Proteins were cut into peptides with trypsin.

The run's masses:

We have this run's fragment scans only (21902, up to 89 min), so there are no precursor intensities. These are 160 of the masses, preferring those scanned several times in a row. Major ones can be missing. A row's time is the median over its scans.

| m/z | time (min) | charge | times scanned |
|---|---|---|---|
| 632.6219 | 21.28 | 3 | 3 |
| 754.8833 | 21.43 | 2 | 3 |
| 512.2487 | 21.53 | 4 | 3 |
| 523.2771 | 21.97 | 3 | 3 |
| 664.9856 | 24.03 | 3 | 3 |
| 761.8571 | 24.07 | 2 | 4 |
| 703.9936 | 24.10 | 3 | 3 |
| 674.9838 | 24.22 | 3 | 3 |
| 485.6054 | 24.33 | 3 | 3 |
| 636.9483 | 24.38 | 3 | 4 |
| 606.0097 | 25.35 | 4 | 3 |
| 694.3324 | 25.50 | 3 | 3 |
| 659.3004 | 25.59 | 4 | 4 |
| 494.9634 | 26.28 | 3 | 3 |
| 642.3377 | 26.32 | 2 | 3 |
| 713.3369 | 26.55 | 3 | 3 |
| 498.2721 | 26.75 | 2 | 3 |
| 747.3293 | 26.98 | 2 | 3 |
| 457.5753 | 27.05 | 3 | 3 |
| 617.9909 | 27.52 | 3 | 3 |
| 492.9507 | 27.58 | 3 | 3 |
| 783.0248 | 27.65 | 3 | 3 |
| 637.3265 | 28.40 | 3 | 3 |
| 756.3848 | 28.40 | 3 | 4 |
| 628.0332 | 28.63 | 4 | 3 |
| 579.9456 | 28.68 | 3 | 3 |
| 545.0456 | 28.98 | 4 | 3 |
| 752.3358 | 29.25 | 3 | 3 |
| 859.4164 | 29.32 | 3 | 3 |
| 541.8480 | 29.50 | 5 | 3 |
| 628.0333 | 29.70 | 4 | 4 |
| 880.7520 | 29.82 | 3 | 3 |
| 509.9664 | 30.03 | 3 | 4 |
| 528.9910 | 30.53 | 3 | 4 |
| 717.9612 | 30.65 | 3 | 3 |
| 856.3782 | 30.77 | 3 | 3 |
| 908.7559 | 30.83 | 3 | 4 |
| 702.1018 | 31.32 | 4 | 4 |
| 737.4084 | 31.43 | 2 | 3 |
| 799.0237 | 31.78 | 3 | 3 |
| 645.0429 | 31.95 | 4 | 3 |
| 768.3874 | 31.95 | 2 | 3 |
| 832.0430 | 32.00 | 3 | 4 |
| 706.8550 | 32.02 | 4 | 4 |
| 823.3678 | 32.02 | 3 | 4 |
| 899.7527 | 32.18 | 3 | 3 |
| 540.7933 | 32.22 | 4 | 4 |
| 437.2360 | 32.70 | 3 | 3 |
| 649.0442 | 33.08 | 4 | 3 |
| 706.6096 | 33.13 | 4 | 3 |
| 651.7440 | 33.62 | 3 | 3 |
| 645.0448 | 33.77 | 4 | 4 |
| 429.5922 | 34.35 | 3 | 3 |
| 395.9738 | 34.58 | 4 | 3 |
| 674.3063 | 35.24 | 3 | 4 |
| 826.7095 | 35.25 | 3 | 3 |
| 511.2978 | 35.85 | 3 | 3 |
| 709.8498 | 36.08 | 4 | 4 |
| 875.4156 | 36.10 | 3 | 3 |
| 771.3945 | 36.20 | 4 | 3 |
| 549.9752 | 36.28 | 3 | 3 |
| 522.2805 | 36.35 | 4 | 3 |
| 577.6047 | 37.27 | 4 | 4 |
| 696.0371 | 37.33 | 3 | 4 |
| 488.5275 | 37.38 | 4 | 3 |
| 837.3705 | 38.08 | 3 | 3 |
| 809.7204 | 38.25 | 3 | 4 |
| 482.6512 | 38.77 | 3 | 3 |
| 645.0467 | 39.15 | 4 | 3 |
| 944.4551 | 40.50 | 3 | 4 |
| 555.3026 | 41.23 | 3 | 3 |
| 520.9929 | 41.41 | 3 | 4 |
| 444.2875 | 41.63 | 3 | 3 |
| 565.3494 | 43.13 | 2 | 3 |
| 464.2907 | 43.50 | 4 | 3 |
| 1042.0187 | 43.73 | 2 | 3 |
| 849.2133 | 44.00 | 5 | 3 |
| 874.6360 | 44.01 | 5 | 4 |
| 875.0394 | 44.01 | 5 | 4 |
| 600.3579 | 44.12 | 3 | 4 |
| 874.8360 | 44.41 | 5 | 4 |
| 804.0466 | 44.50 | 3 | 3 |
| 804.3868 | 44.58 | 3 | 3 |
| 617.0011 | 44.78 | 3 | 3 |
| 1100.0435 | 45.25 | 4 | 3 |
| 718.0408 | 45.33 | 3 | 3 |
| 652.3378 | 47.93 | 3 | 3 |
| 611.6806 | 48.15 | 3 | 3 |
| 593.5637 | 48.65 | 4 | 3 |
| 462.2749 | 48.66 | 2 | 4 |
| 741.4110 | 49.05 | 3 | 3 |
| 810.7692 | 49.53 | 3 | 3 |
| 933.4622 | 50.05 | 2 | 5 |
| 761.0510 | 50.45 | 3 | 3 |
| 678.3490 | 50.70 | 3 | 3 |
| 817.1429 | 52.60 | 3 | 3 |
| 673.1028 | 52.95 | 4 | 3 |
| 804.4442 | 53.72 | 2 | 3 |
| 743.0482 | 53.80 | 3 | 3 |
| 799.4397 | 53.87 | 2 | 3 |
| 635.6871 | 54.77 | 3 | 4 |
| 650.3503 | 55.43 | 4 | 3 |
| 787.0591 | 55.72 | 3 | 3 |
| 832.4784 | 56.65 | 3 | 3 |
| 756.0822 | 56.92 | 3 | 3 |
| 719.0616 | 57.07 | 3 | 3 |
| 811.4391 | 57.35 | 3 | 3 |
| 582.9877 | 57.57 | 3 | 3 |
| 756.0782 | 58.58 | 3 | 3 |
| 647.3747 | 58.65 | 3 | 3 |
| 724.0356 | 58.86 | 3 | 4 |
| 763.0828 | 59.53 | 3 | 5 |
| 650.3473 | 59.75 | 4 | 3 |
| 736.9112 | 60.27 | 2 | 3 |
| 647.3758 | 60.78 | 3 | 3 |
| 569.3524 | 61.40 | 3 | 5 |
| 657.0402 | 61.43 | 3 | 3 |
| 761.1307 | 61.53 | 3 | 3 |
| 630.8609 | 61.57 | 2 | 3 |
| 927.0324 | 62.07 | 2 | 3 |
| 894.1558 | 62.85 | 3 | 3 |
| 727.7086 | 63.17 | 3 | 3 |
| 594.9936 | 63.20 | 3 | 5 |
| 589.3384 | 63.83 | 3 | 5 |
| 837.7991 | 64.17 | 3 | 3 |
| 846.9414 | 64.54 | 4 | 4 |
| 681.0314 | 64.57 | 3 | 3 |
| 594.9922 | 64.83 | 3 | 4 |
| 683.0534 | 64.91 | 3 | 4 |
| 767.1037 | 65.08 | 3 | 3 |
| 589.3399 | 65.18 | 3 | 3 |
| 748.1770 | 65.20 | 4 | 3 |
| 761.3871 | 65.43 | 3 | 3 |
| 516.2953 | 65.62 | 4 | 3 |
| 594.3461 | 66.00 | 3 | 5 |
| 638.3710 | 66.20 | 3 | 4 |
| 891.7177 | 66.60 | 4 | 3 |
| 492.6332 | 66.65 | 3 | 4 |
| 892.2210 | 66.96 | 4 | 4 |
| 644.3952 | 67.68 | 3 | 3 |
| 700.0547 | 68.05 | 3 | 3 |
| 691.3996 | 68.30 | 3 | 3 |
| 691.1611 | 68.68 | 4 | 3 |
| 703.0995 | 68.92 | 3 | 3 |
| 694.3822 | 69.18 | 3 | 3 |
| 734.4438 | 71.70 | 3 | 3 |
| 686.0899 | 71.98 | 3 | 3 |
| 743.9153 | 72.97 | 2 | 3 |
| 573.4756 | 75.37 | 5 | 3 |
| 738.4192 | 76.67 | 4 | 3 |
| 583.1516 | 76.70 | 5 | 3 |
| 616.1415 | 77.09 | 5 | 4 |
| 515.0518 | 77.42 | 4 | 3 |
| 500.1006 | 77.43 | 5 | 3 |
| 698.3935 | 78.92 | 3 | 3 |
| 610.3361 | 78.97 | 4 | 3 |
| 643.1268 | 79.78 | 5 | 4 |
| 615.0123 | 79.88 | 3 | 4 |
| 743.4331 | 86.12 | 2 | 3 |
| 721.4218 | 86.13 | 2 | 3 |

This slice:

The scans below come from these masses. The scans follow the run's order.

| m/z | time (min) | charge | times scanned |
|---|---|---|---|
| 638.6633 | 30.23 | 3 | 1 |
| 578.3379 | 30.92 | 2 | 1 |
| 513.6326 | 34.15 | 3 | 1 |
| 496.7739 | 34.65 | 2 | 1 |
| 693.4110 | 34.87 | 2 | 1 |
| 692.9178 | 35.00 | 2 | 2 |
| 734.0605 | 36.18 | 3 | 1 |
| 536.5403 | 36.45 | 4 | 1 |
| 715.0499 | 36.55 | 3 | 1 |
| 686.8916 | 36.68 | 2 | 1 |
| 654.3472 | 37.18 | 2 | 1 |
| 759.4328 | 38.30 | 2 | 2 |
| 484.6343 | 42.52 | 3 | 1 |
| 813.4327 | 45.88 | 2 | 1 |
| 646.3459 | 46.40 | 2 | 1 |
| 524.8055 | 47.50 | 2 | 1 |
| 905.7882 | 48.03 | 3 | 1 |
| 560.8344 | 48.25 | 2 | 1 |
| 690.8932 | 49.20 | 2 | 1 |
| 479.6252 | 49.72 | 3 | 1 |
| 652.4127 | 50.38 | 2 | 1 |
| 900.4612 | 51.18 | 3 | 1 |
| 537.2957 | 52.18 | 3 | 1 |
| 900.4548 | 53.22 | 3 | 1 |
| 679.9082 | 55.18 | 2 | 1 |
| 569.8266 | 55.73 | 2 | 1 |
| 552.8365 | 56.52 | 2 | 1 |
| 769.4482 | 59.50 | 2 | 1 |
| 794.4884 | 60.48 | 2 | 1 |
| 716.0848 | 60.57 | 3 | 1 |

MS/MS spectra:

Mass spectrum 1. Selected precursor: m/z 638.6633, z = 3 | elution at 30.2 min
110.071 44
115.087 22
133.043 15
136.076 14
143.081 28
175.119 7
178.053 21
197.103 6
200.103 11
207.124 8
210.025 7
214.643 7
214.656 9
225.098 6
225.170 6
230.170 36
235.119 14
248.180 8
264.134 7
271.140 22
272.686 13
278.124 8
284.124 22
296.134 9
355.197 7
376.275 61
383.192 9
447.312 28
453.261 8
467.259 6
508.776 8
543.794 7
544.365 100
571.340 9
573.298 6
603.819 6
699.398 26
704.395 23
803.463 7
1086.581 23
Fragment matches:
| m/z | ion |
|---|---|
| 376.275 | y_1 |
| 447.312 | y_2 |
| 544.365 | y_3 |
| 272.686 | y_3++ |
| 704.395 | y_4 |
| 803.463 | y_5 |
| 1086.581 | y_8 |
| 543.794 | y_8++ |
| 143.081 | b_2 |
| 271.140 | b_3 |
| 115.087 | a_2 |
| 197.103 | internal SH-CO |
| 200.103 | internal AQ |
| 207.124 | internal HP-CO |
| 225.098 | internal SH |
| 235.119 | internal HP |
| 278.124 | internal ASH-H2O |
| 284.124 | internal PGE |
| 296.134 | internal ASH |
| 383.192 | internal PGEV |
| 110.071 | immonium H |
| 133.043 | immonium C(cam) |
| 136.076 | immonium Y |
| 230.170 | tag ion |
Candidates: {"AAQYVASHPGEVC[+57.0215]PAK[+229.1629]": "99%"}

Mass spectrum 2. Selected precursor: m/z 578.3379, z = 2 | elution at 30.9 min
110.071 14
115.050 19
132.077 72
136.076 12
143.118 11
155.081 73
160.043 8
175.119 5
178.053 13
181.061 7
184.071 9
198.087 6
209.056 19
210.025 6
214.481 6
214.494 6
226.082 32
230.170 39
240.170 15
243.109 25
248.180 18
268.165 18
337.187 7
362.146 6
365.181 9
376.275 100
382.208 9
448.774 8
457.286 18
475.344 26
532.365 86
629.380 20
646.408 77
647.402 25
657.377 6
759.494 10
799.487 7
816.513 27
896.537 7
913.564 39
Fragment matches:
| m/z | ion |
|---|---|
| 376.275 | y_1 |
| 475.344 | y_2 |
| 532.365 | y_3 |
| 646.408 | y_4 |
| 759.494 | y_5 |
| 816.513 | y_6 |
| 913.564 | y_7 |
| 457.286 | y_7++ |
| 243.109 | b_2 |
| 629.380 | y_4-NH3 |
| 799.487 | y_6-NH3 |
| 896.537 | y_7-NH3 |
| 448.774 | y_7-NH3++ |
| 226.082 | b_2-NH3 |
| 155.081 | internal PG |
| 268.165 | internal PGI |
| 382.208 | internal PGIN |
| 230.170 | tag ion |
Candidates: {"NQPGINGVK[+229.1629]": "99%"}

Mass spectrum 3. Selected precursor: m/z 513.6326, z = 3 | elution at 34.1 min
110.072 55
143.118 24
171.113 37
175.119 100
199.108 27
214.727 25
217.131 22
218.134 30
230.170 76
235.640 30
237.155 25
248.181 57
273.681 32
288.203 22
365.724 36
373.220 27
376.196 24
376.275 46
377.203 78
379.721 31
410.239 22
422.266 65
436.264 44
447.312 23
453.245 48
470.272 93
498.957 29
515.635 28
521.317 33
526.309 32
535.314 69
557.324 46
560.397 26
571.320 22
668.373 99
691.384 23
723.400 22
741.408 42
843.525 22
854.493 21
Fragment matches:
| m/z | ion |
|---|---|
| 175.119 | y_1 |
| 373.220 | y_3 |
| 470.272 | y_4 |
| 235.640 | y_4++ |
| 571.320 | y_5 |
| 668.373 | y_6 |
| 237.155 | b_2++ |
| 379.721 | b_5++ |
| 436.264 | b_6++ |
| 535.314 | b_8++ |
| 453.245 | y_4-NH3 |
| 557.324 | b_3-NH3 |
| 741.408 | b_5-NH3 |
| 854.493 | b_6-NH3 |
| 526.309 | b_8-H2O++ |
| 171.113 | internal TP-CO |
| 199.108 | internal TP |
| 230.170 | tag ion |
Candidates: {"[+229.1629]-SRTPSLPTPPTR": "99%"}

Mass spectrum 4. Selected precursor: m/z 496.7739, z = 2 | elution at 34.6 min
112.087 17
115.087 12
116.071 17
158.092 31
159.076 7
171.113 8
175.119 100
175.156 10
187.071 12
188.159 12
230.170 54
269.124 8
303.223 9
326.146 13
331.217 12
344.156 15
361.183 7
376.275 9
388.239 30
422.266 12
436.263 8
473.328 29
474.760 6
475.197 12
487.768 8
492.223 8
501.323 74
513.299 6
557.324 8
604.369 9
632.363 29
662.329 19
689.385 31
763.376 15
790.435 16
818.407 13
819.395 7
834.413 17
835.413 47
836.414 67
Fragment matches:
| m/z | ion |
|---|---|
| 175.119 | y_1 |
| 361.183 | y_3 |
| 492.223 | y_4 |
| 662.329 | y_6 |
| 331.217 | b_1 |
| 388.239 | b_2 |
| 501.323 | b_3 |
| 632.363 | b_4 |
| 689.385 | b_5 |
| 158.092 | y_1-NH3 |
| 344.156 | y_3-NH3 |
| 475.197 | y_4-NH3 |
| 303.223 | a_1 |
| 473.328 | a_3 |
| 604.369 | a_4 |
| 487.768 | p-H2O++ |
| 159.076 | internal GE-CO |
| 171.113 | internal GL |
| 187.071 | internal GE |
| 112.087 | immonium R-NH3 |
| 230.170 | tag ion |
Candidates: {"[+229.1629]-TGLMGER": "99%"}

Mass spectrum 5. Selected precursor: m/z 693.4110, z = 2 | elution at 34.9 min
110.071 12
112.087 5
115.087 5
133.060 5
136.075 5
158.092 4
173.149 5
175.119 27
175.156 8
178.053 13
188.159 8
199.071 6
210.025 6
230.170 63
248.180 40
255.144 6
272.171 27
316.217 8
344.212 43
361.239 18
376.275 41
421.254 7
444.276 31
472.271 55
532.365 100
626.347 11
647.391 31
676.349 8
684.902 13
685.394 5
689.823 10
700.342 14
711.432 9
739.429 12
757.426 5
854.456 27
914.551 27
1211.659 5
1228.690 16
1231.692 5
Fragment matches:
| m/z | ion |
|---|---|
| 376.275 | y_1 |
| 532.365 | y_3 |
| 647.391 | y_4 |
| 914.551 | y_7 |
| 344.212 | b_1 |
| 472.271 | b_2 |
| 626.347 | b_4 |
| 739.429 | b_5 |
| 854.456 | b_6 |
| 316.217 | a_1 |
| 444.276 | a_2 |
| 711.432 | a_5 |
| 684.902 | p-NH3++ |
| 230.170 | tag ion |
Candidates: {"[+229.1629]-NQPGIN[+0.9840]GVK[+229.1629]": "99%"}

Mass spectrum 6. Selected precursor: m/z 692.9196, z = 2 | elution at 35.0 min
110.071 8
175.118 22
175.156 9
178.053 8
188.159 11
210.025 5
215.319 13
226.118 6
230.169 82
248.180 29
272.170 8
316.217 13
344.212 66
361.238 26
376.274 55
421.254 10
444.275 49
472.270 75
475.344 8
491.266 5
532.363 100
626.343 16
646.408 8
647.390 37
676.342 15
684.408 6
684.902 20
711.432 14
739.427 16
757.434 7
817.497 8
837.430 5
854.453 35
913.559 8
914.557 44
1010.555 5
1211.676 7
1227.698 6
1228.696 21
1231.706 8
Compared with scan 2, this peptide measures about 229.16 Da heavier. The peaks in common include that scan's y_1, y_2, y_3, y_4 and y_7. Moved by the same mass: scan 2's b_2 to 472.270.
Fragment matches:
| m/z | ion |
|---|---|
| 376.274 | y_1 |
| 475.344 | y_2 |
| 532.363 | y_3 |
| 646.408 | y_4 |
| 913.559 | y_7 |
| 344.212 | b_1 |
| 472.270 | b_2 |
| 626.343 | b_4 |
| 739.427 | b_5 |
| 316.217 | a_1 |
| 444.275 | a_2 |
| 711.432 | a_5 |
| 684.408 | p-NH3++ |
| 226.118 | internal QP |
| 230.169 | tag ion |
Candidates: {"[+229.1629]-NQPGINGVK[+229.1629]": "99%"}

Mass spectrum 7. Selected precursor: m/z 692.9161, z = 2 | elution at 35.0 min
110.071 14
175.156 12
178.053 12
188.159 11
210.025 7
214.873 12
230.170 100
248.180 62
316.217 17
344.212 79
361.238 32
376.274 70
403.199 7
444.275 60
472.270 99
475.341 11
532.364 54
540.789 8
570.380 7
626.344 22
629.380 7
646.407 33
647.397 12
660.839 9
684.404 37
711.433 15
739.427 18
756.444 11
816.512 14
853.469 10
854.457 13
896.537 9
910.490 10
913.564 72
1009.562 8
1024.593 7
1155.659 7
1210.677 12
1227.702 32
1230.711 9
Same precursor as scan 6 and at about the same time. Shared peaks include that scan's b_2, b_4, b_5, y_1, y_2, y_3, y_4 and y_7.
Fragment matches:
| m/z | ion |
|---|---|
| 376.274 | y_1 |
| 475.341 | y_2 |
| 532.364 | y_3 |
| 646.407 | y_4 |
| 816.512 | y_6 |
| 913.564 | y_7 |
| 344.212 | b_1 |
| 472.270 | b_2 |
| 626.344 | b_4 |
| 739.427 | b_5 |
| 853.469 | b_6 |
| 910.490 | b_7 |
| 1009.562 | b_8 |
| 629.380 | y_4-NH3 |
| 896.537 | y_7-NH3 |
| 1024.593 | y_8-NH3 |
| 316.217 | a_1 |
| 444.275 | a_2 |
| 711.433 | a_5 |
| 684.404 | p-NH3++ |
| 230.170 | tag ion |
Candidates: {"[+229.1629]-NQPGINGVK[+229.1629]": "99%"}

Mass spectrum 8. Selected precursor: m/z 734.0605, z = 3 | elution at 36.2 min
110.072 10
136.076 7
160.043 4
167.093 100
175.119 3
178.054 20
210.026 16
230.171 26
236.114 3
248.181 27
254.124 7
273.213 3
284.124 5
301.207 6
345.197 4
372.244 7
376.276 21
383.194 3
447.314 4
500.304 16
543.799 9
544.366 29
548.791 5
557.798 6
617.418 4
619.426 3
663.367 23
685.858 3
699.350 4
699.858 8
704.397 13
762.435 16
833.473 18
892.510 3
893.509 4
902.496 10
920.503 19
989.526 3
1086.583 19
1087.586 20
Compared with scan 1, the neutral mass is about 286.19 Da heavier. The peaks in common include that scan's y_1, y_2, y_3, y_4, y_8 and y_8++.
Fragment matches:
| m/z | ion |
|---|---|
| 376.276 | y_1 |
| 447.314 | y_2 |
| 544.366 | y_3 |
| 704.397 | y_4 |
| 989.526 | y_7 |
| 1086.583 | y_8 |
| 543.799 | y_8++ |
| 301.207 | b_1 |
| 372.244 | b_2 |
| 500.304 | b_3 |
| 663.367 | b_4 |
| 762.435 | b_5 |
| 833.473 | b_6 |
| 920.503 | b_7 |
| 557.798 | b_8++ |
| 699.350 | b_11++ |
| 902.496 | b_7-H2O |
| 548.791 | b_8-H2O++ |
| 273.213 | a_1 |
| 892.510 | a_7 |
| 284.124 | internal PGE |
| 383.194 | internal PGEV |
| 110.072 | immonium H |
| 136.076 | immonium Y |
| 230.171 | tag ion |
| 1087.586 | y_8 M+1 |
Candidates: {"[+229.1629]-AAQYVASH[+57.0215]PGEVC[+57.0215]PAK[+229.1629]": "90%"}

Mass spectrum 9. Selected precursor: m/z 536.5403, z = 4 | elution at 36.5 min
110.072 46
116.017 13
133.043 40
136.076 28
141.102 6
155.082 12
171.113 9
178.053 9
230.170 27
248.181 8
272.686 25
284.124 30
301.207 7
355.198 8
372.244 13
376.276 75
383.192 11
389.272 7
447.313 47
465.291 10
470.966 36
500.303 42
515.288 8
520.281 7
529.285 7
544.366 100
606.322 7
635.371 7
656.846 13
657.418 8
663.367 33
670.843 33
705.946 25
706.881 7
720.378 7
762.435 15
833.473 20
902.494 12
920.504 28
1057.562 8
Compared with scan 8, this peptide measures about 57.03 Da lighter. Shared peaks include that scan's b_3, b_4, b_5, b_6, b_7, y_1, y_2 and y_3. Shifted by that mass, divided by the ion's charge: scan 8's b_8++ to 529.285, b_11++ to 670.843.
Fragment matches:
| m/z | ion |
|---|---|
| 376.276 | y_1 |
| 447.313 | y_2 |
| 544.366 | y_3 |
| 272.686 | y_3++ |
| 301.207 | b_1 |
| 372.244 | b_2 |
| 500.303 | b_3 |
| 663.367 | b_4 |
| 762.435 | b_5 |
| 833.473 | b_6 |
| 920.504 | b_7 |
| 1057.562 | b_8 |
| 529.285 | b_8++ |
| 606.322 | b_10++ |
| 670.843 | b_11++ |
| 720.378 | b_12++ |
| 902.494 | b_7-H2O |
| 520.281 | b_8-H2O++ |
| 635.371 | a_4 |
| 155.082 | internal PG |
| 171.113 | internal VA |
| 284.124 | internal PGE |
| 383.192 | internal PGEV |
| 110.072 | immonium H |
| 133.043 | immonium C(cam) |
| 136.076 | immonium Y |
| 230.170 | tag ion |
Candidates: {"[+229.1629]-AAQYVASHPGEVC[+57.0215]PAK[+229.1629]": "99%"}

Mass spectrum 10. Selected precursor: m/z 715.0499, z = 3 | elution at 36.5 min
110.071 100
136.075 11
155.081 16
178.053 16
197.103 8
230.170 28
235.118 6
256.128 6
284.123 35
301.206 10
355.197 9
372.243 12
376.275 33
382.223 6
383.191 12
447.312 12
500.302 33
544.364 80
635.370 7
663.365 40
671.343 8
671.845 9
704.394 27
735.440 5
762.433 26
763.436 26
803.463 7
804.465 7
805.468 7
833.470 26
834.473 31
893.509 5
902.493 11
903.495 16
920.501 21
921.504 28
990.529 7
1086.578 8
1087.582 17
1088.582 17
Same neutral mass as scan 9, in a different charge state and at about the same time. Shared peaks include that scan's b_3, b_4, b_5, b_6, b_7, y_1, y_2 and y_3.
Fragment matches:
| m/z | ion |
|---|---|
| 376.275 | y_1 |
| 447.312 | y_2 |
| 544.364 | y_3 |
| 704.394 | y_4 |
| 803.463 | y_5 |
| 1086.578 | y_8 |
| 301.206 | b_1 |
| 372.243 | b_2 |
| 500.302 | b_3 |
| 663.365 | b_4 |
| 762.433 | b_5 |
| 833.470 | b_6 |
| 920.501 | b_7 |
| 902.493 | b_7-H2O |
| 635.370 | a_4 |
| 155.081 | internal PG |
| 235.118 | internal HP |
| 284.123 | internal PGE |
| 383.191 | internal PGEV |
| 110.071 | immonium H |
| 136.075 | immonium Y |
| 230.170 | tag ion |
Candidates: {"[+229.1629]-AAQYVASHPGEVC[+57.0215]PAK[+229.1629]": "99%"}

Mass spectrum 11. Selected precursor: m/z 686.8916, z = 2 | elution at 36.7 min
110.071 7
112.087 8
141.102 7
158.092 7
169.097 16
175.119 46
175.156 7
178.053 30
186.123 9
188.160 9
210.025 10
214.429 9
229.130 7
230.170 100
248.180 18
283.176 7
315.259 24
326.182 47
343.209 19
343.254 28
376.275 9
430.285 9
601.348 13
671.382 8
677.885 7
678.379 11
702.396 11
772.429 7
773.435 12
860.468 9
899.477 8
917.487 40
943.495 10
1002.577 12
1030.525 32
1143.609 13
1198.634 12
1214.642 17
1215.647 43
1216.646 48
Fragment matches:
| m/z | ion |
|---|---|
| 175.119 | y_1 |
| 343.209 | y_3 |
| 671.382 | y_7 |
| 772.429 | y_8 |
| 943.495 | y_10 |
| 1030.525 | y_11 |
| 343.254 | b_1 |
| 430.285 | b_2 |
| 601.348 | b_4 |
| 702.396 | b_5 |
| 773.435 | b_6 |
| 860.468 | b_7 |
| 917.487 | b_8 |
| 158.092 | y_1-NH3 |
| 229.130 | y_2-NH3 |
| 326.182 | y_3-NH3 |
| 899.477 | b_8-H2O |
| 315.259 | a_1 |
| 677.885 | p-H2O++ |
| 678.379 | p-NH3++ |
| 141.102 | internal PA-CO |
| 169.097 | internal PA |
| 112.087 | immonium R-NH3 |
| 230.170 | tag ion |
Candidates: {"[+229.1629]-LSGNTASGLPAR": "99%"}

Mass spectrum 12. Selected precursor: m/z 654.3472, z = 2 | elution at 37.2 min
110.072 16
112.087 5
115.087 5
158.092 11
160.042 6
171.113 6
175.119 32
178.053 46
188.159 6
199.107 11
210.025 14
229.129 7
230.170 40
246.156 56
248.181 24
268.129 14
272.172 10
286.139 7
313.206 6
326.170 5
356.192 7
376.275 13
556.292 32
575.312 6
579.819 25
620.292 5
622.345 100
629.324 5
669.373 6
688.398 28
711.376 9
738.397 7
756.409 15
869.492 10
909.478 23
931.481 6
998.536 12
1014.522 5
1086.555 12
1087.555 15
Fragment matches:
| m/z | ion |
|---|---|
| 175.119 | y_1 |
| 246.156 | y_2 |
| 575.312 | y_5 |
| 688.398 | y_6 |
| 931.481 | y_8 |
| 620.292 | b_3 |
| 158.092 | y_1-NH3 |
| 229.129 | y_2-NH3 |
| 556.292 | b_3-CH4SO |
| 669.373 | b_4-CH4SO |
| 756.409 | b_5-CH4SO |
| 869.492 | b_6-CH4SO |
| 998.536 | b_7-CH4SO |
| 622.345 | p-CH4SO++ |
| 112.087 | immonium R-NH3 |
| 230.170 | tag ion |
Candidates: {"[+229.1629]-M[+15.9949]QDLSLEAR": "99%"}

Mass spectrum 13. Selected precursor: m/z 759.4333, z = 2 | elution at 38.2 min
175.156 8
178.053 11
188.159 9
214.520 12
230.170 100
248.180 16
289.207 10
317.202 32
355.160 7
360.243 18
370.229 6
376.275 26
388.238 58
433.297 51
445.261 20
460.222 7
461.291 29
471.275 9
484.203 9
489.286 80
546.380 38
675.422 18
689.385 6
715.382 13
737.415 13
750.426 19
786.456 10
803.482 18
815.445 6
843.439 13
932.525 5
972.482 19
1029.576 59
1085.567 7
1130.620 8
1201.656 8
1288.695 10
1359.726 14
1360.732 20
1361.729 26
Fragment matches:
| m/z | ion |
|---|---|
| 376.275 | y_1 |
| 433.297 | y_2 |
| 546.380 | y_3 |
| 675.422 | y_4 |
| 803.482 | y_5 |
| 932.525 | y_6 |
| 1029.576 | y_7 |
| 1130.620 | y_8 |
| 1201.656 | y_9 |
| 317.202 | b_1 |
| 388.238 | b_2 |
| 489.286 | b_3 |
| 715.382 | b_5 |
| 843.439 | b_6 |
| 972.482 | b_7 |
| 1085.567 | b_8 |
| 786.456 | y_5-NH3 |
| 370.229 | b_2-H2O |
| 471.275 | b_3-H2O |
| 289.207 | a_1 |
| 360.243 | a_2 |
| 461.291 | a_3 |
| 815.445 | a_6 |
| 750.426 | p-H2O++ |
| 355.160 | internal PEQ |
| 484.203 | internal PEQE |
| 230.170 | tag ion |
Candidates: {"[+229.1629]-SATPEQELGK[+229.1629]": "99%"}

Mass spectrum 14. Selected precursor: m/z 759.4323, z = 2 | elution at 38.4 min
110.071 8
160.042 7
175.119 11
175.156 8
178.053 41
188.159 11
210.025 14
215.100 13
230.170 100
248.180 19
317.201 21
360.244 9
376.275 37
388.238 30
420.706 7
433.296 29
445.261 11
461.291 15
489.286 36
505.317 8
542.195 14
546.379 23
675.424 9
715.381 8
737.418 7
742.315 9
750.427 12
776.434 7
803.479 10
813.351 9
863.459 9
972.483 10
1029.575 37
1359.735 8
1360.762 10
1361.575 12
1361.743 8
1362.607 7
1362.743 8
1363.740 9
The same precursor as scan 13 and at about the same time. Shared peaks include scan 13's b_5, b_7, y_1, y_2, y_3, y_4, y_5 and y_7.
Fragment matches:
| m/z | ion |
|---|---|
| 376.275 | y_1 |
| 433.296 | y_2 |
| 546.379 | y_3 |
| 675.424 | y_4 |
| 803.479 | y_5 |
| 1029.575 | y_7 |
| 317.201 | b_1 |
| 388.238 | b_2 |
| 489.286 | b_3 |
| 715.381 | b_5 |
| 972.483 | b_7 |
| 360.244 | a_2 |
| 461.291 | a_3 |
| 750.427 | p-H2O++ |
| 230.170 | tag ion |
Candidates: {"[+229.1629]-SATPEQELGK[+229.1629]": "99%"}

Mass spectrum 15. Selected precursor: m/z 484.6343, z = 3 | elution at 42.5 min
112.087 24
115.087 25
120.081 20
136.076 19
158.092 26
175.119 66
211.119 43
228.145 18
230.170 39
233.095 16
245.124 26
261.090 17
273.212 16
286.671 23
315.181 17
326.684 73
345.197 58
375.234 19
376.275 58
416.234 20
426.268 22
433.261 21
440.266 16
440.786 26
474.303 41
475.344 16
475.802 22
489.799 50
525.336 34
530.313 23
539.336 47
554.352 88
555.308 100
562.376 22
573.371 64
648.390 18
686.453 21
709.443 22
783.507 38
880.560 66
Fragment matches:
| m/z | ion |
|---|---|
| 175.119 | y_1 |
| 375.234 | y_3 |
| 474.303 | y_4 |
| 573.371 | y_5 |
| 686.453 | y_6 |
| 783.507 | y_7 |
| 880.560 | y_8 |
| 440.786 | y_8++ |
| 554.352 | y_10++ |
| 345.197 | b_1 |
| 416.234 | b_2 |
| 286.671 | b_3++ |
| 440.266 | b_6++ |
| 489.799 | b_7++ |
| 539.336 | b_8++ |
| 158.092 | y_1-NH3 |
| 245.124 | y_2-NH3 |
| 555.308 | b_3-NH3 |
| 326.684 | b_4-NH3++ |
| 228.145 | internal AR |
| 112.087 | immonium R-NH3 |
| 230.170 | tag ion |
Candidates: {"[+229.1629]-DARPPLVVISR": "99%"}

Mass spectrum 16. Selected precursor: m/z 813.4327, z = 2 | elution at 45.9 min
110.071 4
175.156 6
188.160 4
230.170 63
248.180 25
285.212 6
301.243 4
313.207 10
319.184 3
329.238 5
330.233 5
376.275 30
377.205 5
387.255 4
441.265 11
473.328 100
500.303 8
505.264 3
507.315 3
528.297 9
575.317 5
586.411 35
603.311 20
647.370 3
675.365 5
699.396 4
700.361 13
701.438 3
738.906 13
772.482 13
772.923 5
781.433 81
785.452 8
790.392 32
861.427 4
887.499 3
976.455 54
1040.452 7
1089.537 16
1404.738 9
Fragment matches:
| m/z | ion |
|---|---|
| 376.275 | y_1 |
| 473.328 | y_2 |
| 586.411 | y_3 |
| 701.438 | y_4 |
| 772.482 | y_5 |
| 887.499 | y_6 |
| 377.205 | b_1 |
| 505.264 | b_2 |
| 1040.452 | b_7 |
| 441.265 | b_2-CH4SO |
| 528.297 | b_3-CH4SO |
| 675.365 | b_4-CH4SO |
| 790.392 | b_5-CH4SO |
| 861.427 | b_6-CH4SO |
| 976.455 | b_7-CH4SO |
| 1089.537 | b_8-CH4SO |
| 781.433 | p-CH4SO++ |
| 230.170 | tag ion |
Candidates: {"[+229.1629]-M[+15.9949]QSFDADIPK[+229.1629]": "99%"}

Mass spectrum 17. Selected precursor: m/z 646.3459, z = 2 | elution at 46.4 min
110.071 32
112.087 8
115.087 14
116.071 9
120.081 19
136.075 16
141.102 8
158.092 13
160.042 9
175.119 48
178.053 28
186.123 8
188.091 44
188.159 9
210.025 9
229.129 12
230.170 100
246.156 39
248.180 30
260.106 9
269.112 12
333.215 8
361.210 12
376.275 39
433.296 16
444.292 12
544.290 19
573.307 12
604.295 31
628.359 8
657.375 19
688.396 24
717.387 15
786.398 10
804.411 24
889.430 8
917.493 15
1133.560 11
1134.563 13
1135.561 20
Against scan 12, this peptide measures about 16.00 Da lighter. Shared peaks include scan 12's y_1, y_2 and y_6. Shifted by that mass: scan 12's b_3 to 604.295.
Fragment matches:
| m/z | ion |
|---|---|
| 175.119 | y_1 |
| 246.156 | y_2 |
| 688.396 | y_6 |
| 361.210 | b_1 |
| 604.295 | b_3 |
| 804.411 | b_5 |
| 917.493 | b_6 |
| 158.092 | y_1-NH3 |
| 229.129 | y_2-NH3 |
| 786.398 | b_5-H2O |
| 333.215 | a_1 |
| 112.087 | immonium R-NH3 |
| 230.170 | tag ion |
Candidates: {"[+229.1629]-MQDLSLEAR": "99%"}

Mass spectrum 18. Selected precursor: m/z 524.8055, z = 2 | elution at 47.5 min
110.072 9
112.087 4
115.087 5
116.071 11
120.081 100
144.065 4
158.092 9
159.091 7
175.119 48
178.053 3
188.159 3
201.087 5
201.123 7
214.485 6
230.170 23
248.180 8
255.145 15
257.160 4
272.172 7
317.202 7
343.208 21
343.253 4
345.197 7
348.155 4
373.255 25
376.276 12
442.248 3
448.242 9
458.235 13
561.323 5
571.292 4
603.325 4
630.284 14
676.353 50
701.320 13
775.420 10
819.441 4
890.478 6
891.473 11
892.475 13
Fragment matches:
| m/z | ion |
|---|---|
| 175.119 | y_1 |
| 373.255 | y_3 |
| 317.202 | b_1 |
| 448.242 | b_2 |
| 561.323 | b_3 |
| 676.353 | b_4 |
| 775.420 | b_5 |
| 158.092 | y_1-NH3 |
| 257.160 | y_2-NH3 |
| 112.087 | immonium R-NH3 |
| 230.170 | tag ion |
Candidates: {"[+229.1629]-SMLDVVR": "99%"}

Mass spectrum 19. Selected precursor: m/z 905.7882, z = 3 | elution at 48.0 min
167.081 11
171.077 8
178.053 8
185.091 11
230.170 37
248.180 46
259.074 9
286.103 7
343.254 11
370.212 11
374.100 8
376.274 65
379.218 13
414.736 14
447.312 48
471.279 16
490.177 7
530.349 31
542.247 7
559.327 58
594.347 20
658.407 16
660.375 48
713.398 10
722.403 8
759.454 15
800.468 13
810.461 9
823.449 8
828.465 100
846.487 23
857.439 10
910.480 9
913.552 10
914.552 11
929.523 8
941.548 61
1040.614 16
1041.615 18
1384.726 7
Fragment matches:
| m/z | ion |
|---|---|
| 376.274 | y_1 |
| 447.312 | y_2 |
| 594.347 | y_3 |
| 722.403 | y_4 |
| 823.449 | y_5 |
| 910.480 | y_6 |
| 343.254 | b_1 |
| 559.327 | b_3 |
| 660.375 | b_4 |
| 828.465 | b_6 |
| 941.548 | b_7 |
| 1040.614 | b_8 |
| 530.349 | y_3-CH4SO |
| 658.407 | y_4-CH4SO |
| 759.454 | y_5-CH4SO |
| 846.487 | y_6-CH4SO |
| 810.461 | b_6-H2O |
| 800.468 | a_6 |
| 913.552 | a_7 |
| 230.170 | tag ion |
| 914.552 | a_7 M+1 |
| 1041.615 | b_8 M+1 |
Candidates: {"[+229.1629]-LTDTPAIVSTDADEM[+15.9949]STQM[+15.9949]AK[+229.1629]": "99%"}

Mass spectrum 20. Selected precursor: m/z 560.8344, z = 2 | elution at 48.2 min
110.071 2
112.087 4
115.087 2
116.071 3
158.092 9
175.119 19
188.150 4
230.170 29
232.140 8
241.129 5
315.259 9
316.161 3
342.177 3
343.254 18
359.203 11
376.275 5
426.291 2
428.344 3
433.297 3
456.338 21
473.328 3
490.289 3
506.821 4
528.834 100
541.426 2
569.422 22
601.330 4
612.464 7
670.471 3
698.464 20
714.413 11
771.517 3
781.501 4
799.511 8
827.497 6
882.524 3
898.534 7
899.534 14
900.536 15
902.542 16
Fragment matches:
| m/z | ion |
|---|---|
| 175.119 | y_1 |
| 343.254 | b_1 |
| 456.338 | b_2 |
| 569.422 | b_3 |
| 698.464 | b_4 |
| 799.511 | b_5 |
| 158.092 | y_1-NH3 |
| 359.203 | y_3-CH4SO |
| 601.330 | y_5-CH4SO |
| 714.413 | y_6-CH4SO |
| 781.501 | b_5-H2O |
| 315.259 | a_1 |
| 428.344 | a_2 |
| 541.426 | a_3 |
| 670.471 | a_4 |
| 771.517 | a_5 |
| 528.834 | p-CH4SO++ |
| 112.087 | immonium R-NH3 |
| 230.170 | tag ion |
Candidates: {"[+229.1629]-LLLETM[+15.9949]R": "99%"}

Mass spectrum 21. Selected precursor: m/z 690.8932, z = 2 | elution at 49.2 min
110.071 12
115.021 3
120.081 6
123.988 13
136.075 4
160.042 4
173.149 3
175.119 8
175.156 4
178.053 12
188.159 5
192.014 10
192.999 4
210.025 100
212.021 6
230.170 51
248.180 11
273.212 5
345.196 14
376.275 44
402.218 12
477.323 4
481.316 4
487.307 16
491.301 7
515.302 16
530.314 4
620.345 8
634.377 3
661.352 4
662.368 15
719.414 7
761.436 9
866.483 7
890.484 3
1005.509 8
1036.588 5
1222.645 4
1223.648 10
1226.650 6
Fragment matches:
| m/z | ion |
|---|---|
| 376.275 | y_1 |
| 491.301 | y_2 |
| 620.345 | y_3 |
| 719.414 | y_4 |
| 866.483 | y_5 |
| 1036.588 | y_7 |
| 345.196 | b_1 |
| 402.218 | b_2 |
| 515.302 | b_3 |
| 662.368 | b_4 |
| 761.436 | b_5 |
| 890.484 | b_6 |
| 1005.509 | b_7 |
| 487.307 | a_3 |
| 634.377 | a_4 |
| 120.081 | immonium F |
| 230.170 | tag ion |
Candidates: {"[+229.1629]-DGIFVEDK[+229.1629]": "99%"}

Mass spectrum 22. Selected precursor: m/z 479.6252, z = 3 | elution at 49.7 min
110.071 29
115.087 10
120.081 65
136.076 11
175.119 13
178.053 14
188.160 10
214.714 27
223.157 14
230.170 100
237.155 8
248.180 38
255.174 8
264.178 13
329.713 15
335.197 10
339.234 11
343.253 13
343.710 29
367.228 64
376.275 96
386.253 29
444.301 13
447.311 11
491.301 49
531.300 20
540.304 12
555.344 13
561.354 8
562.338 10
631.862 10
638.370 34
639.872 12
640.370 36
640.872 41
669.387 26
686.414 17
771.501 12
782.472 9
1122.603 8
Fragment matches:
| m/z | ion |
|---|---|
| 376.275 | y_1 |
| 491.301 | y_2 |
| 638.370 | y_3 |
| 237.155 | b_2++ |
| 686.414 | b_4 |
| 343.710 | b_4++ |
| 531.300 | b_7++ |
| 367.228 | y_4-H2O++ |
| 555.344 | b_3-NH3 |
| 669.387 | b_4-NH3 |
| 335.197 | b_4-NH3++ |
| 782.472 | b_5-NH3 |
| 120.081 | immonium F |
| 230.170 | tag ion |
Candidates: {"[+229.1629]-RSVNIFDK[+229.1629]": "99%"}

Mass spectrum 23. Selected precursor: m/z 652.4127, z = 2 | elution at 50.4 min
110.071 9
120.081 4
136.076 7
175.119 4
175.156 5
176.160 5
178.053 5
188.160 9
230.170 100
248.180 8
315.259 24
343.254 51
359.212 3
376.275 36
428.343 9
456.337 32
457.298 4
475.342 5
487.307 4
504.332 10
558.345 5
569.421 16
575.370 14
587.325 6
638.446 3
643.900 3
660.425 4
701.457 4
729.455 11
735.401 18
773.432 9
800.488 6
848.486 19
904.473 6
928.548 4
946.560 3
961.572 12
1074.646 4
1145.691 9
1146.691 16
Fragment matches:
| m/z | ion |
|---|---|
| 376.275 | y_1 |
| 504.332 | y_2 |
| 575.370 | y_3 |
| 735.401 | y_4 |
| 848.486 | y_5 |
| 961.572 | y_6 |
| 343.254 | b_1 |
| 456.337 | b_2 |
| 569.421 | b_3 |
| 729.455 | b_4 |
| 800.488 | b_5 |
| 928.548 | b_6 |
| 487.307 | y_2-NH3 |
| 558.345 | y_3-NH3 |
| 315.259 | a_1 |
| 428.343 | a_2 |
| 701.457 | a_4 |
| 643.900 | p-NH3++ |
| 230.170 | tag ion |
Candidates: {"[+229.1629]-LILC[+57.0215]AQK[+229.1629]": "99%"}

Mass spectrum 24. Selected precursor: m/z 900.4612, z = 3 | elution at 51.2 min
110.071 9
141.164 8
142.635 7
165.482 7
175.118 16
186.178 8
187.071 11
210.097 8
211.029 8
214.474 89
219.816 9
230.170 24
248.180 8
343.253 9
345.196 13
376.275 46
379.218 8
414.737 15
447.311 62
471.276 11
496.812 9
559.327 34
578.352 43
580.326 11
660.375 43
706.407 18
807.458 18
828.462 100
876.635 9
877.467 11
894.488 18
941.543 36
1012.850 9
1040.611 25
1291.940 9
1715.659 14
Against scan 19, the neutral mass is about 15.98 Da lighter. Shared peaks include that scan's b_1, b_3, b_4, b_6, b_7, b_8, y_1 and y_2. Shifted by that mass: scan 19's y_3 to 578.352, y_4 to 706.407, y_5 to 807.458, y_6 to 894.488.
Fragment matches:
| m/z | ion |
|---|---|
| 376.275 | y_1 |
| 447.311 | y_2 |
| 578.352 | y_3 |
| 706.407 | y_4 |
| 807.458 | y_5 |
| 894.488 | y_6 |
| 343.253 | b_1 |
| 559.327 | b_3 |
| 660.375 | b_4 |
| 828.462 | b_6 |
| 941.543 | b_7 |
| 1040.611 | b_8 |
| 345.196 | y_4-NH3++ |
| 877.467 | y_6-NH3 |
| 187.071 | internal DA |
| 230.170 | tag ion |
Candidates: {"[+229.1629]-LTDTPAIVSTDADEM[+15.9949]STQMAK[+229.1629]": "90%"}

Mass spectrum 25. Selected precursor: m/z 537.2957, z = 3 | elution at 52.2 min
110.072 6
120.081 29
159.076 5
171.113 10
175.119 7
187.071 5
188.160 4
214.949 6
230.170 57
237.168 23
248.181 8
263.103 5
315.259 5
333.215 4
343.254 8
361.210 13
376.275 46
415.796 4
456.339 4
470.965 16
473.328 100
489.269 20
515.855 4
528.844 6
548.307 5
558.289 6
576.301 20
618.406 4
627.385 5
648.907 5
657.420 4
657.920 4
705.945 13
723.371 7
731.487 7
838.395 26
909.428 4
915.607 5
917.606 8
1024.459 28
Relative to scan 16, this peptide measures about 15.99 Da lighter. The peaks in common include that scan's y_1 and y_2. Moved by the same mass: that scan's b_1 to 361.210, b_2 to 489.269, b_7 to 1024.459.
Fragment matches:
| m/z | ion |
|---|---|
| 376.275 | y_1 |
| 473.328 | y_2 |
| 237.168 | y_2++ |
| 361.210 | b_1 |
| 489.269 | b_2 |
| 576.301 | b_3 |
| 723.371 | b_4 |
| 838.395 | b_5 |
| 909.428 | b_6 |
| 1024.459 | b_7 |
| 558.289 | b_3-H2O |
| 333.215 | a_1 |
| 548.307 | a_3 |
| 159.076 | internal DA-CO |
| 187.071 | internal DA |
| 263.103 | internal FD |
| 120.081 | immonium F |
| 230.170 | tag ion |
Candidates: {"[+229.1629]-MQSFDADIPK[+229.1629]": "99%"}

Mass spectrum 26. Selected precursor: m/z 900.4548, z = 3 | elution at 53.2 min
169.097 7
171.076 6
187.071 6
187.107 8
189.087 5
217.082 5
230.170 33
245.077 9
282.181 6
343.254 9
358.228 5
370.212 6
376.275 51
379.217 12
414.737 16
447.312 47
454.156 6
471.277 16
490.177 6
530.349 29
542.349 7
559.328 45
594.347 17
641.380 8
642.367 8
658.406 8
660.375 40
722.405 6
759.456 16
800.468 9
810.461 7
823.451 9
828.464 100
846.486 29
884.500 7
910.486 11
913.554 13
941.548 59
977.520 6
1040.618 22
Same precursor as scan 24, but 2 min later. A modification may sit on another residue here, which would move the fragments between the two sites. Shared peaks include that scan's b_1, b_3, b_4, b_6, b_7, b_8, y_1 and y_2.
Fragment matches:
| m/z | ion |
|---|---|
| 376.275 | y_1 |
| 447.312 | y_2 |
| 594.347 | y_3 |
| 722.405 | y_4 |
| 823.451 | y_5 |
| 910.486 | y_6 |
| 343.254 | b_1 |
| 559.328 | b_3 |
| 660.375 | b_4 |
| 828.464 | b_6 |
| 941.548 | b_7 |
| 1040.618 | b_8 |
| 530.349 | y_3-CH4SO |
| 658.406 | y_4-CH4SO |
| 759.456 | y_5-CH4SO |
| 846.486 | y_6-CH4SO |
| 977.520 | y_7-CH4SO |
| 642.367 | b_4-H2O |
| 810.461 | b_6-H2O |
| 800.468 | a_6 |
| 913.554 | a_7 |
| 169.097 | internal PA |
| 171.076 | internal ST-H2O |
| 187.071 | internal DA |
| 187.107 | internal VS |
| 189.087 | internal ST |
| 217.082 | internal TD |
| 245.077 | internal DE |
| 282.181 | internal PAI |
| 230.170 | tag ion |
Candidates: {"[+229.1629]-LTDTPAIVSTDADEMSTQM[+15.9949]AK[+229.1629]": "99%"}

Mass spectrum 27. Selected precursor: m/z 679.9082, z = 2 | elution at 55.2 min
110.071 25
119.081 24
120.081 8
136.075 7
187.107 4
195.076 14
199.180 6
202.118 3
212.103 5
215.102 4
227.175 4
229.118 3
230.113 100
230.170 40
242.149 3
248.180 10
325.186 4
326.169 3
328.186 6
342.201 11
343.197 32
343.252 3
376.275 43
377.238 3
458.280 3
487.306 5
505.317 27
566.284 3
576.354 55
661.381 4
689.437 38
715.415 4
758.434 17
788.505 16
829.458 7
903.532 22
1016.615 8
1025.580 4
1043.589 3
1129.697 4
Fragment matches:
| m/z | ion |
|---|---|
| 376.275 | y_1 |
| 505.317 | y_2 |
| 576.354 | y_3 |
| 689.437 | y_4 |
| 788.505 | y_5 |
| 903.532 | y_6 |
| 1016.615 | y_7 |
| 1129.697 | y_8 |
| 230.113 | b_2 |
| 343.197 | b_3 |
| 487.306 | y_2-H2O |
| 212.103 | b_2-H2O |
| 325.186 | b_3-H2O |
| 326.169 | b_3-NH3 |
| 202.118 | a_2 |
| 187.107 | internal DV-CO |
| 199.180 | internal LI-CO |
| 215.102 | internal DV |
| 227.175 | internal LI |
| 229.118 | internal ID |
| 242.149 | internal QL |
| 328.186 | internal IDV |
| 342.201 | internal LID |
| 230.170 | tag ion |
Candidates: {"TQLIDVIAEK[+229.1629]": "99%"}

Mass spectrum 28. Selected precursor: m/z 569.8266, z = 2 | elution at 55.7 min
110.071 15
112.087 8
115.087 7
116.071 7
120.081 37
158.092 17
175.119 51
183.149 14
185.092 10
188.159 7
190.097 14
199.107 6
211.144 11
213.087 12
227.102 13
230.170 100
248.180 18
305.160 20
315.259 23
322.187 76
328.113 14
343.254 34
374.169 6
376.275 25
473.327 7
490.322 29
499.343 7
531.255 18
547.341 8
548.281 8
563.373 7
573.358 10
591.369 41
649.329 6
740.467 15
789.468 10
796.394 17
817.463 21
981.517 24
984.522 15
Fragment matches:
| m/z | ion |
|---|---|
| 175.119 | y_1 |
| 322.187 | y_2 |
| 548.281 | y_4 |
| 649.329 | y_5 |
| 796.394 | y_6 |
| 343.254 | b_1 |
| 490.322 | b_2 |
| 591.369 | b_3 |
| 817.463 | b_5 |
| 158.092 | y_1-NH3 |
| 305.160 | y_2-NH3 |
| 531.255 | y_4-NH3 |
| 573.358 | b_3-H2O |
| 315.259 | a_1 |
| 563.373 | a_3 |
| 789.468 | a_5 |
| 199.107 | internal TP |
| 227.102 | internal PE |
| 374.169 | internal PEF |
| 112.087 | immonium R-NH3 |
| 120.081 | immonium F |
| 230.170 | tag ion |
Candidates: {"[+229.1629]-IFTPEFR": "98%"}

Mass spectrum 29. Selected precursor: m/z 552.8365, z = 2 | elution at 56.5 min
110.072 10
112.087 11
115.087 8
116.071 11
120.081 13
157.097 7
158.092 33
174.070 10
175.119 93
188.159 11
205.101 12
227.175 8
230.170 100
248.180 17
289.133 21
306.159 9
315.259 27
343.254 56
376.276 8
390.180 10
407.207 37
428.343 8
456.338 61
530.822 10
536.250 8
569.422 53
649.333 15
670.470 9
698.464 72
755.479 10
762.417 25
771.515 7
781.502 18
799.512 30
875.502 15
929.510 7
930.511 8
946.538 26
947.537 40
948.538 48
Relative to scan 20, this peptide measures about 16.00 Da lighter. Recurring here: that scan's b_1, b_2, b_3, b_4, b_5 and y_1.
Fragment matches:
| m/z | ion |
|---|---|
| 175.119 | y_1 |
| 306.159 | y_2 |
| 407.207 | y_3 |
| 536.250 | y_4 |
| 649.333 | y_5 |
| 762.417 | y_6 |
| 343.254 | b_1 |
| 456.338 | b_2 |
| 569.422 | b_3 |
| 698.464 | b_4 |
| 799.512 | b_5 |
| 158.092 | y_1-NH3 |
| 289.133 | y_2-NH3 |
| 390.180 | y_3-NH3 |
| 781.502 | b_5-H2O |
| 315.259 | a_1 |
| 428.343 | a_2 |
| 670.470 | a_4 |
| 771.515 | a_5 |
| 227.175 | internal LL |
| 112.087 | immonium R-NH3 |
| 230.170 | tag ion |
Candidates: {"[+229.1629]-LLLETMR": "99%"}

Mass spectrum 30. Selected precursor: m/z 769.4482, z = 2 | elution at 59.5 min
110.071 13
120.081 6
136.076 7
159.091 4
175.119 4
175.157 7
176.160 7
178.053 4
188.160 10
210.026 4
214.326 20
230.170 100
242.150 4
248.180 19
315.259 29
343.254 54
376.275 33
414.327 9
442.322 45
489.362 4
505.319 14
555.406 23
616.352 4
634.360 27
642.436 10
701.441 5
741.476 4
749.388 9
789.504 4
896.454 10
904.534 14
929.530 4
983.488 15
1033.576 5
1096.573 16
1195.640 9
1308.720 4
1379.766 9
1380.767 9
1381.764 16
Fragment matches:
| m/z | ion |
|---|---|
| 376.275 | y_1 |
| 505.319 | y_2 |
| 634.360 | y_3 |
| 749.388 | y_4 |
| 896.454 | y_5 |
| 983.488 | y_6 |
| 1096.573 | y_7 |
| 1195.640 | y_8 |
| 343.254 | b_1 |
| 442.322 | b_2 |
| 555.406 | b_3 |
| 642.436 | b_4 |
| 789.504 | b_5 |
| 904.534 | b_6 |
| 1033.576 | b_7 |
| 616.352 | y_3-H2O |
| 315.259 | a_1 |
| 414.327 | a_2 |
| 120.081 | immonium F |
| 230.170 | tag ion |
Candidates: {"[+229.1629]-LVLSFDEEK[+229.1629]": "99%"}

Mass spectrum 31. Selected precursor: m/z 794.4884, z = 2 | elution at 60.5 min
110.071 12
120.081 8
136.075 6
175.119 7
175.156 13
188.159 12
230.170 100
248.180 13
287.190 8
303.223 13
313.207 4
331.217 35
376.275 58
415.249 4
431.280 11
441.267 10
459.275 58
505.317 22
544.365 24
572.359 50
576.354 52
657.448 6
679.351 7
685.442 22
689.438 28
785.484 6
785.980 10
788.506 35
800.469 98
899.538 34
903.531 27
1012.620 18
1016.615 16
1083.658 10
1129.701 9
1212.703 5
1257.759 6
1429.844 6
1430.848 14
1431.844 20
Against scan 27, the neutral mass is about 229.16 Da heavier. The peaks in common include scan 27's y_1, y_2, y_3, y_4, y_5, y_6, y_7 and y_8. Shifted by that mass: scan 27's b_2 to 459.275, b_3 to 572.359.
Fragment matches:
| m/z | ion |
|---|---|
| 376.275 | y_1 |
| 505.317 | y_2 |
| 576.354 | y_3 |
| 689.438 | y_4 |
| 788.506 | y_5 |
| 903.531 | y_6 |
| 1016.615 | y_7 |
| 1129.701 | y_8 |
| 1257.759 | y_9 |
| 331.217 | b_1 |
| 459.275 | b_2 |
| 572.359 | b_3 |
| 685.442 | b_4 |
| 800.469 | b_5 |
| 899.538 | b_6 |
| 1012.620 | b_7 |
| 1083.658 | b_8 |
| 1212.703 | b_9 |
| 441.267 | b_2-H2O |
| 303.223 | a_1 |
| 431.280 | a_2 |
| 544.365 | a_3 |
| 657.448 | a_4 |
| 785.484 | p-H2O++ |
| 785.980 | p-NH3++ |
| 230.170 | tag ion |
Candidates: {"[+229.1629]-TQLIDVIAEK[+229.1629]": "99%"}

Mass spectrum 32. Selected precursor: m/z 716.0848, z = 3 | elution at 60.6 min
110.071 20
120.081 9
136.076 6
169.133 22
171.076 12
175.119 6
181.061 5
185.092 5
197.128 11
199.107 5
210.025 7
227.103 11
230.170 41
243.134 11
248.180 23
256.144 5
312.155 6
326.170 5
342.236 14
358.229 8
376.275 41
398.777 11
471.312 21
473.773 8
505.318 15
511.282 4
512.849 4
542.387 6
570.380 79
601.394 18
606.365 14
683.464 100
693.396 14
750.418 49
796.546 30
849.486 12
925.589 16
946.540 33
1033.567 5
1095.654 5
Fragment matches:
| m/z | ion |
|---|---|
| 376.275 | y_1 |
| 505.318 | y_2 |
| 606.365 | y_3 |
| 693.396 | y_4 |
| 750.418 | y_5 |
| 849.486 | y_6 |
| 946.540 | y_7 |
| 473.773 | y_7++ |
| 1033.567 | y_8 |
| 358.229 | b_2 |
| 471.312 | b_3 |
| 570.380 | b_4 |
| 683.464 | b_5 |
| 796.546 | b_6 |
| 925.589 | b_7 |
| 1095.654 | b_9-H2O |
| 542.387 | a_4 |
| 169.133 | internal PV-CO |
| 185.092 | internal SP |
| 197.128 | internal PV |
| 243.134 | internal LE |
| 230.170 | tag ion |
Candidates: {"[+229.1629]-GALVILESTSPVGSTEK[+229.1629]": "99%"}

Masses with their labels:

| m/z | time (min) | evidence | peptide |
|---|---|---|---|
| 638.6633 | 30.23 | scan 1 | AAQYVASHPGEVC[+57.0215]PAK[+229.1629] |
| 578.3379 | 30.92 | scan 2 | NQPGINGVK[+229.1629] |
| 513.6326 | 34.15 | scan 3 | [+229.1629]-SRTPSLPTPPTR |
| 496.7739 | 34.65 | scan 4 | [+229.1629]-TGLMGER |
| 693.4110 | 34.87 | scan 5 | [+229.1629]-NQPGIN[+0.9840]GVK[+229.1629] |
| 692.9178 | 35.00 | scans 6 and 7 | [+229.1629]-NQPGINGVK[+229.1629] |
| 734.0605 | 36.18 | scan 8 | [+229.1629]-AAQYVASH[+57.0215]PGEVC[+57.0215]PAK[+229.1629] |
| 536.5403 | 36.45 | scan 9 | [+229.1629]-AAQYVASHPGEVC[+57.0215]PAK[+229.1629] |
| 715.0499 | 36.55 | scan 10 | [+229.1629]-AAQYVASHPGEVC[+57.0215]PAK[+229.1629] |
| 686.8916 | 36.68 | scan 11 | [+229.1629]-LSGNTASGLPAR |
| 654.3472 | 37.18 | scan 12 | [+229.1629]-M[+15.9949]QDLSLEAR |
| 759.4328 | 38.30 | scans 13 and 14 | [+229.1629]-SATPEQELGK[+229.1629] |
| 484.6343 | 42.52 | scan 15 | [+229.1629]-DARPPLVVISR |
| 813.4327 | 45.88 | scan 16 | [+229.1629]-M[+15.9949]QSFDADIPK[+229.1629] |
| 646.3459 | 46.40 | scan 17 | [+229.1629]-MQDLSLEAR |
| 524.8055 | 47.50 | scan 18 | [+229.1629]-SMLDVVR |
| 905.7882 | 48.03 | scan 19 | [+229.1629]-LTDTPAIVSTDADEM[+15.9949]STQM[+15.9949]AK[+229.1629] |
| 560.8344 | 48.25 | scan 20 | [+229.1629]-LLLETM[+15.9949]R |
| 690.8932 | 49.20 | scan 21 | [+229.1629]-DGIFVEDK[+229.1629] |
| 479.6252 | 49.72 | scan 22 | [+229.1629]-RSVNIFDK[+229.1629] |
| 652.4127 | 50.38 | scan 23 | [+229.1629]-LILC[+57.0215]AQK[+229.1629] |
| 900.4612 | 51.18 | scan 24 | [+229.1629]-LTDTPAIVSTDADEM[+15.9949]STQMAK[+229.1629] |
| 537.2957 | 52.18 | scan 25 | [+229.1629]-MQSFDADIPK[+229.1629] |
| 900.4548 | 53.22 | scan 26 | [+229.1629]-LTDTPAIVSTDADEMSTQM[+15.9949]AK[+229.1629] |
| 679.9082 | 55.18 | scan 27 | TQLIDVIAEK[+229.1629] |
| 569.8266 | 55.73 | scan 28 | [+229.1629]-IFTPEFR |
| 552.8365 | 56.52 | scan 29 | [+229.1629]-LLLETMR |
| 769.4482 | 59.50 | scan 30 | [+229.1629]-LVLSFDEEK[+229.1629] |
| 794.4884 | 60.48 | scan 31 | [+229.1629]-TQLIDVIAEK[+229.1629] |
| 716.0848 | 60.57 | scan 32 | [+229.1629]-GALVILESTSPVGSTEK[+229.1629] |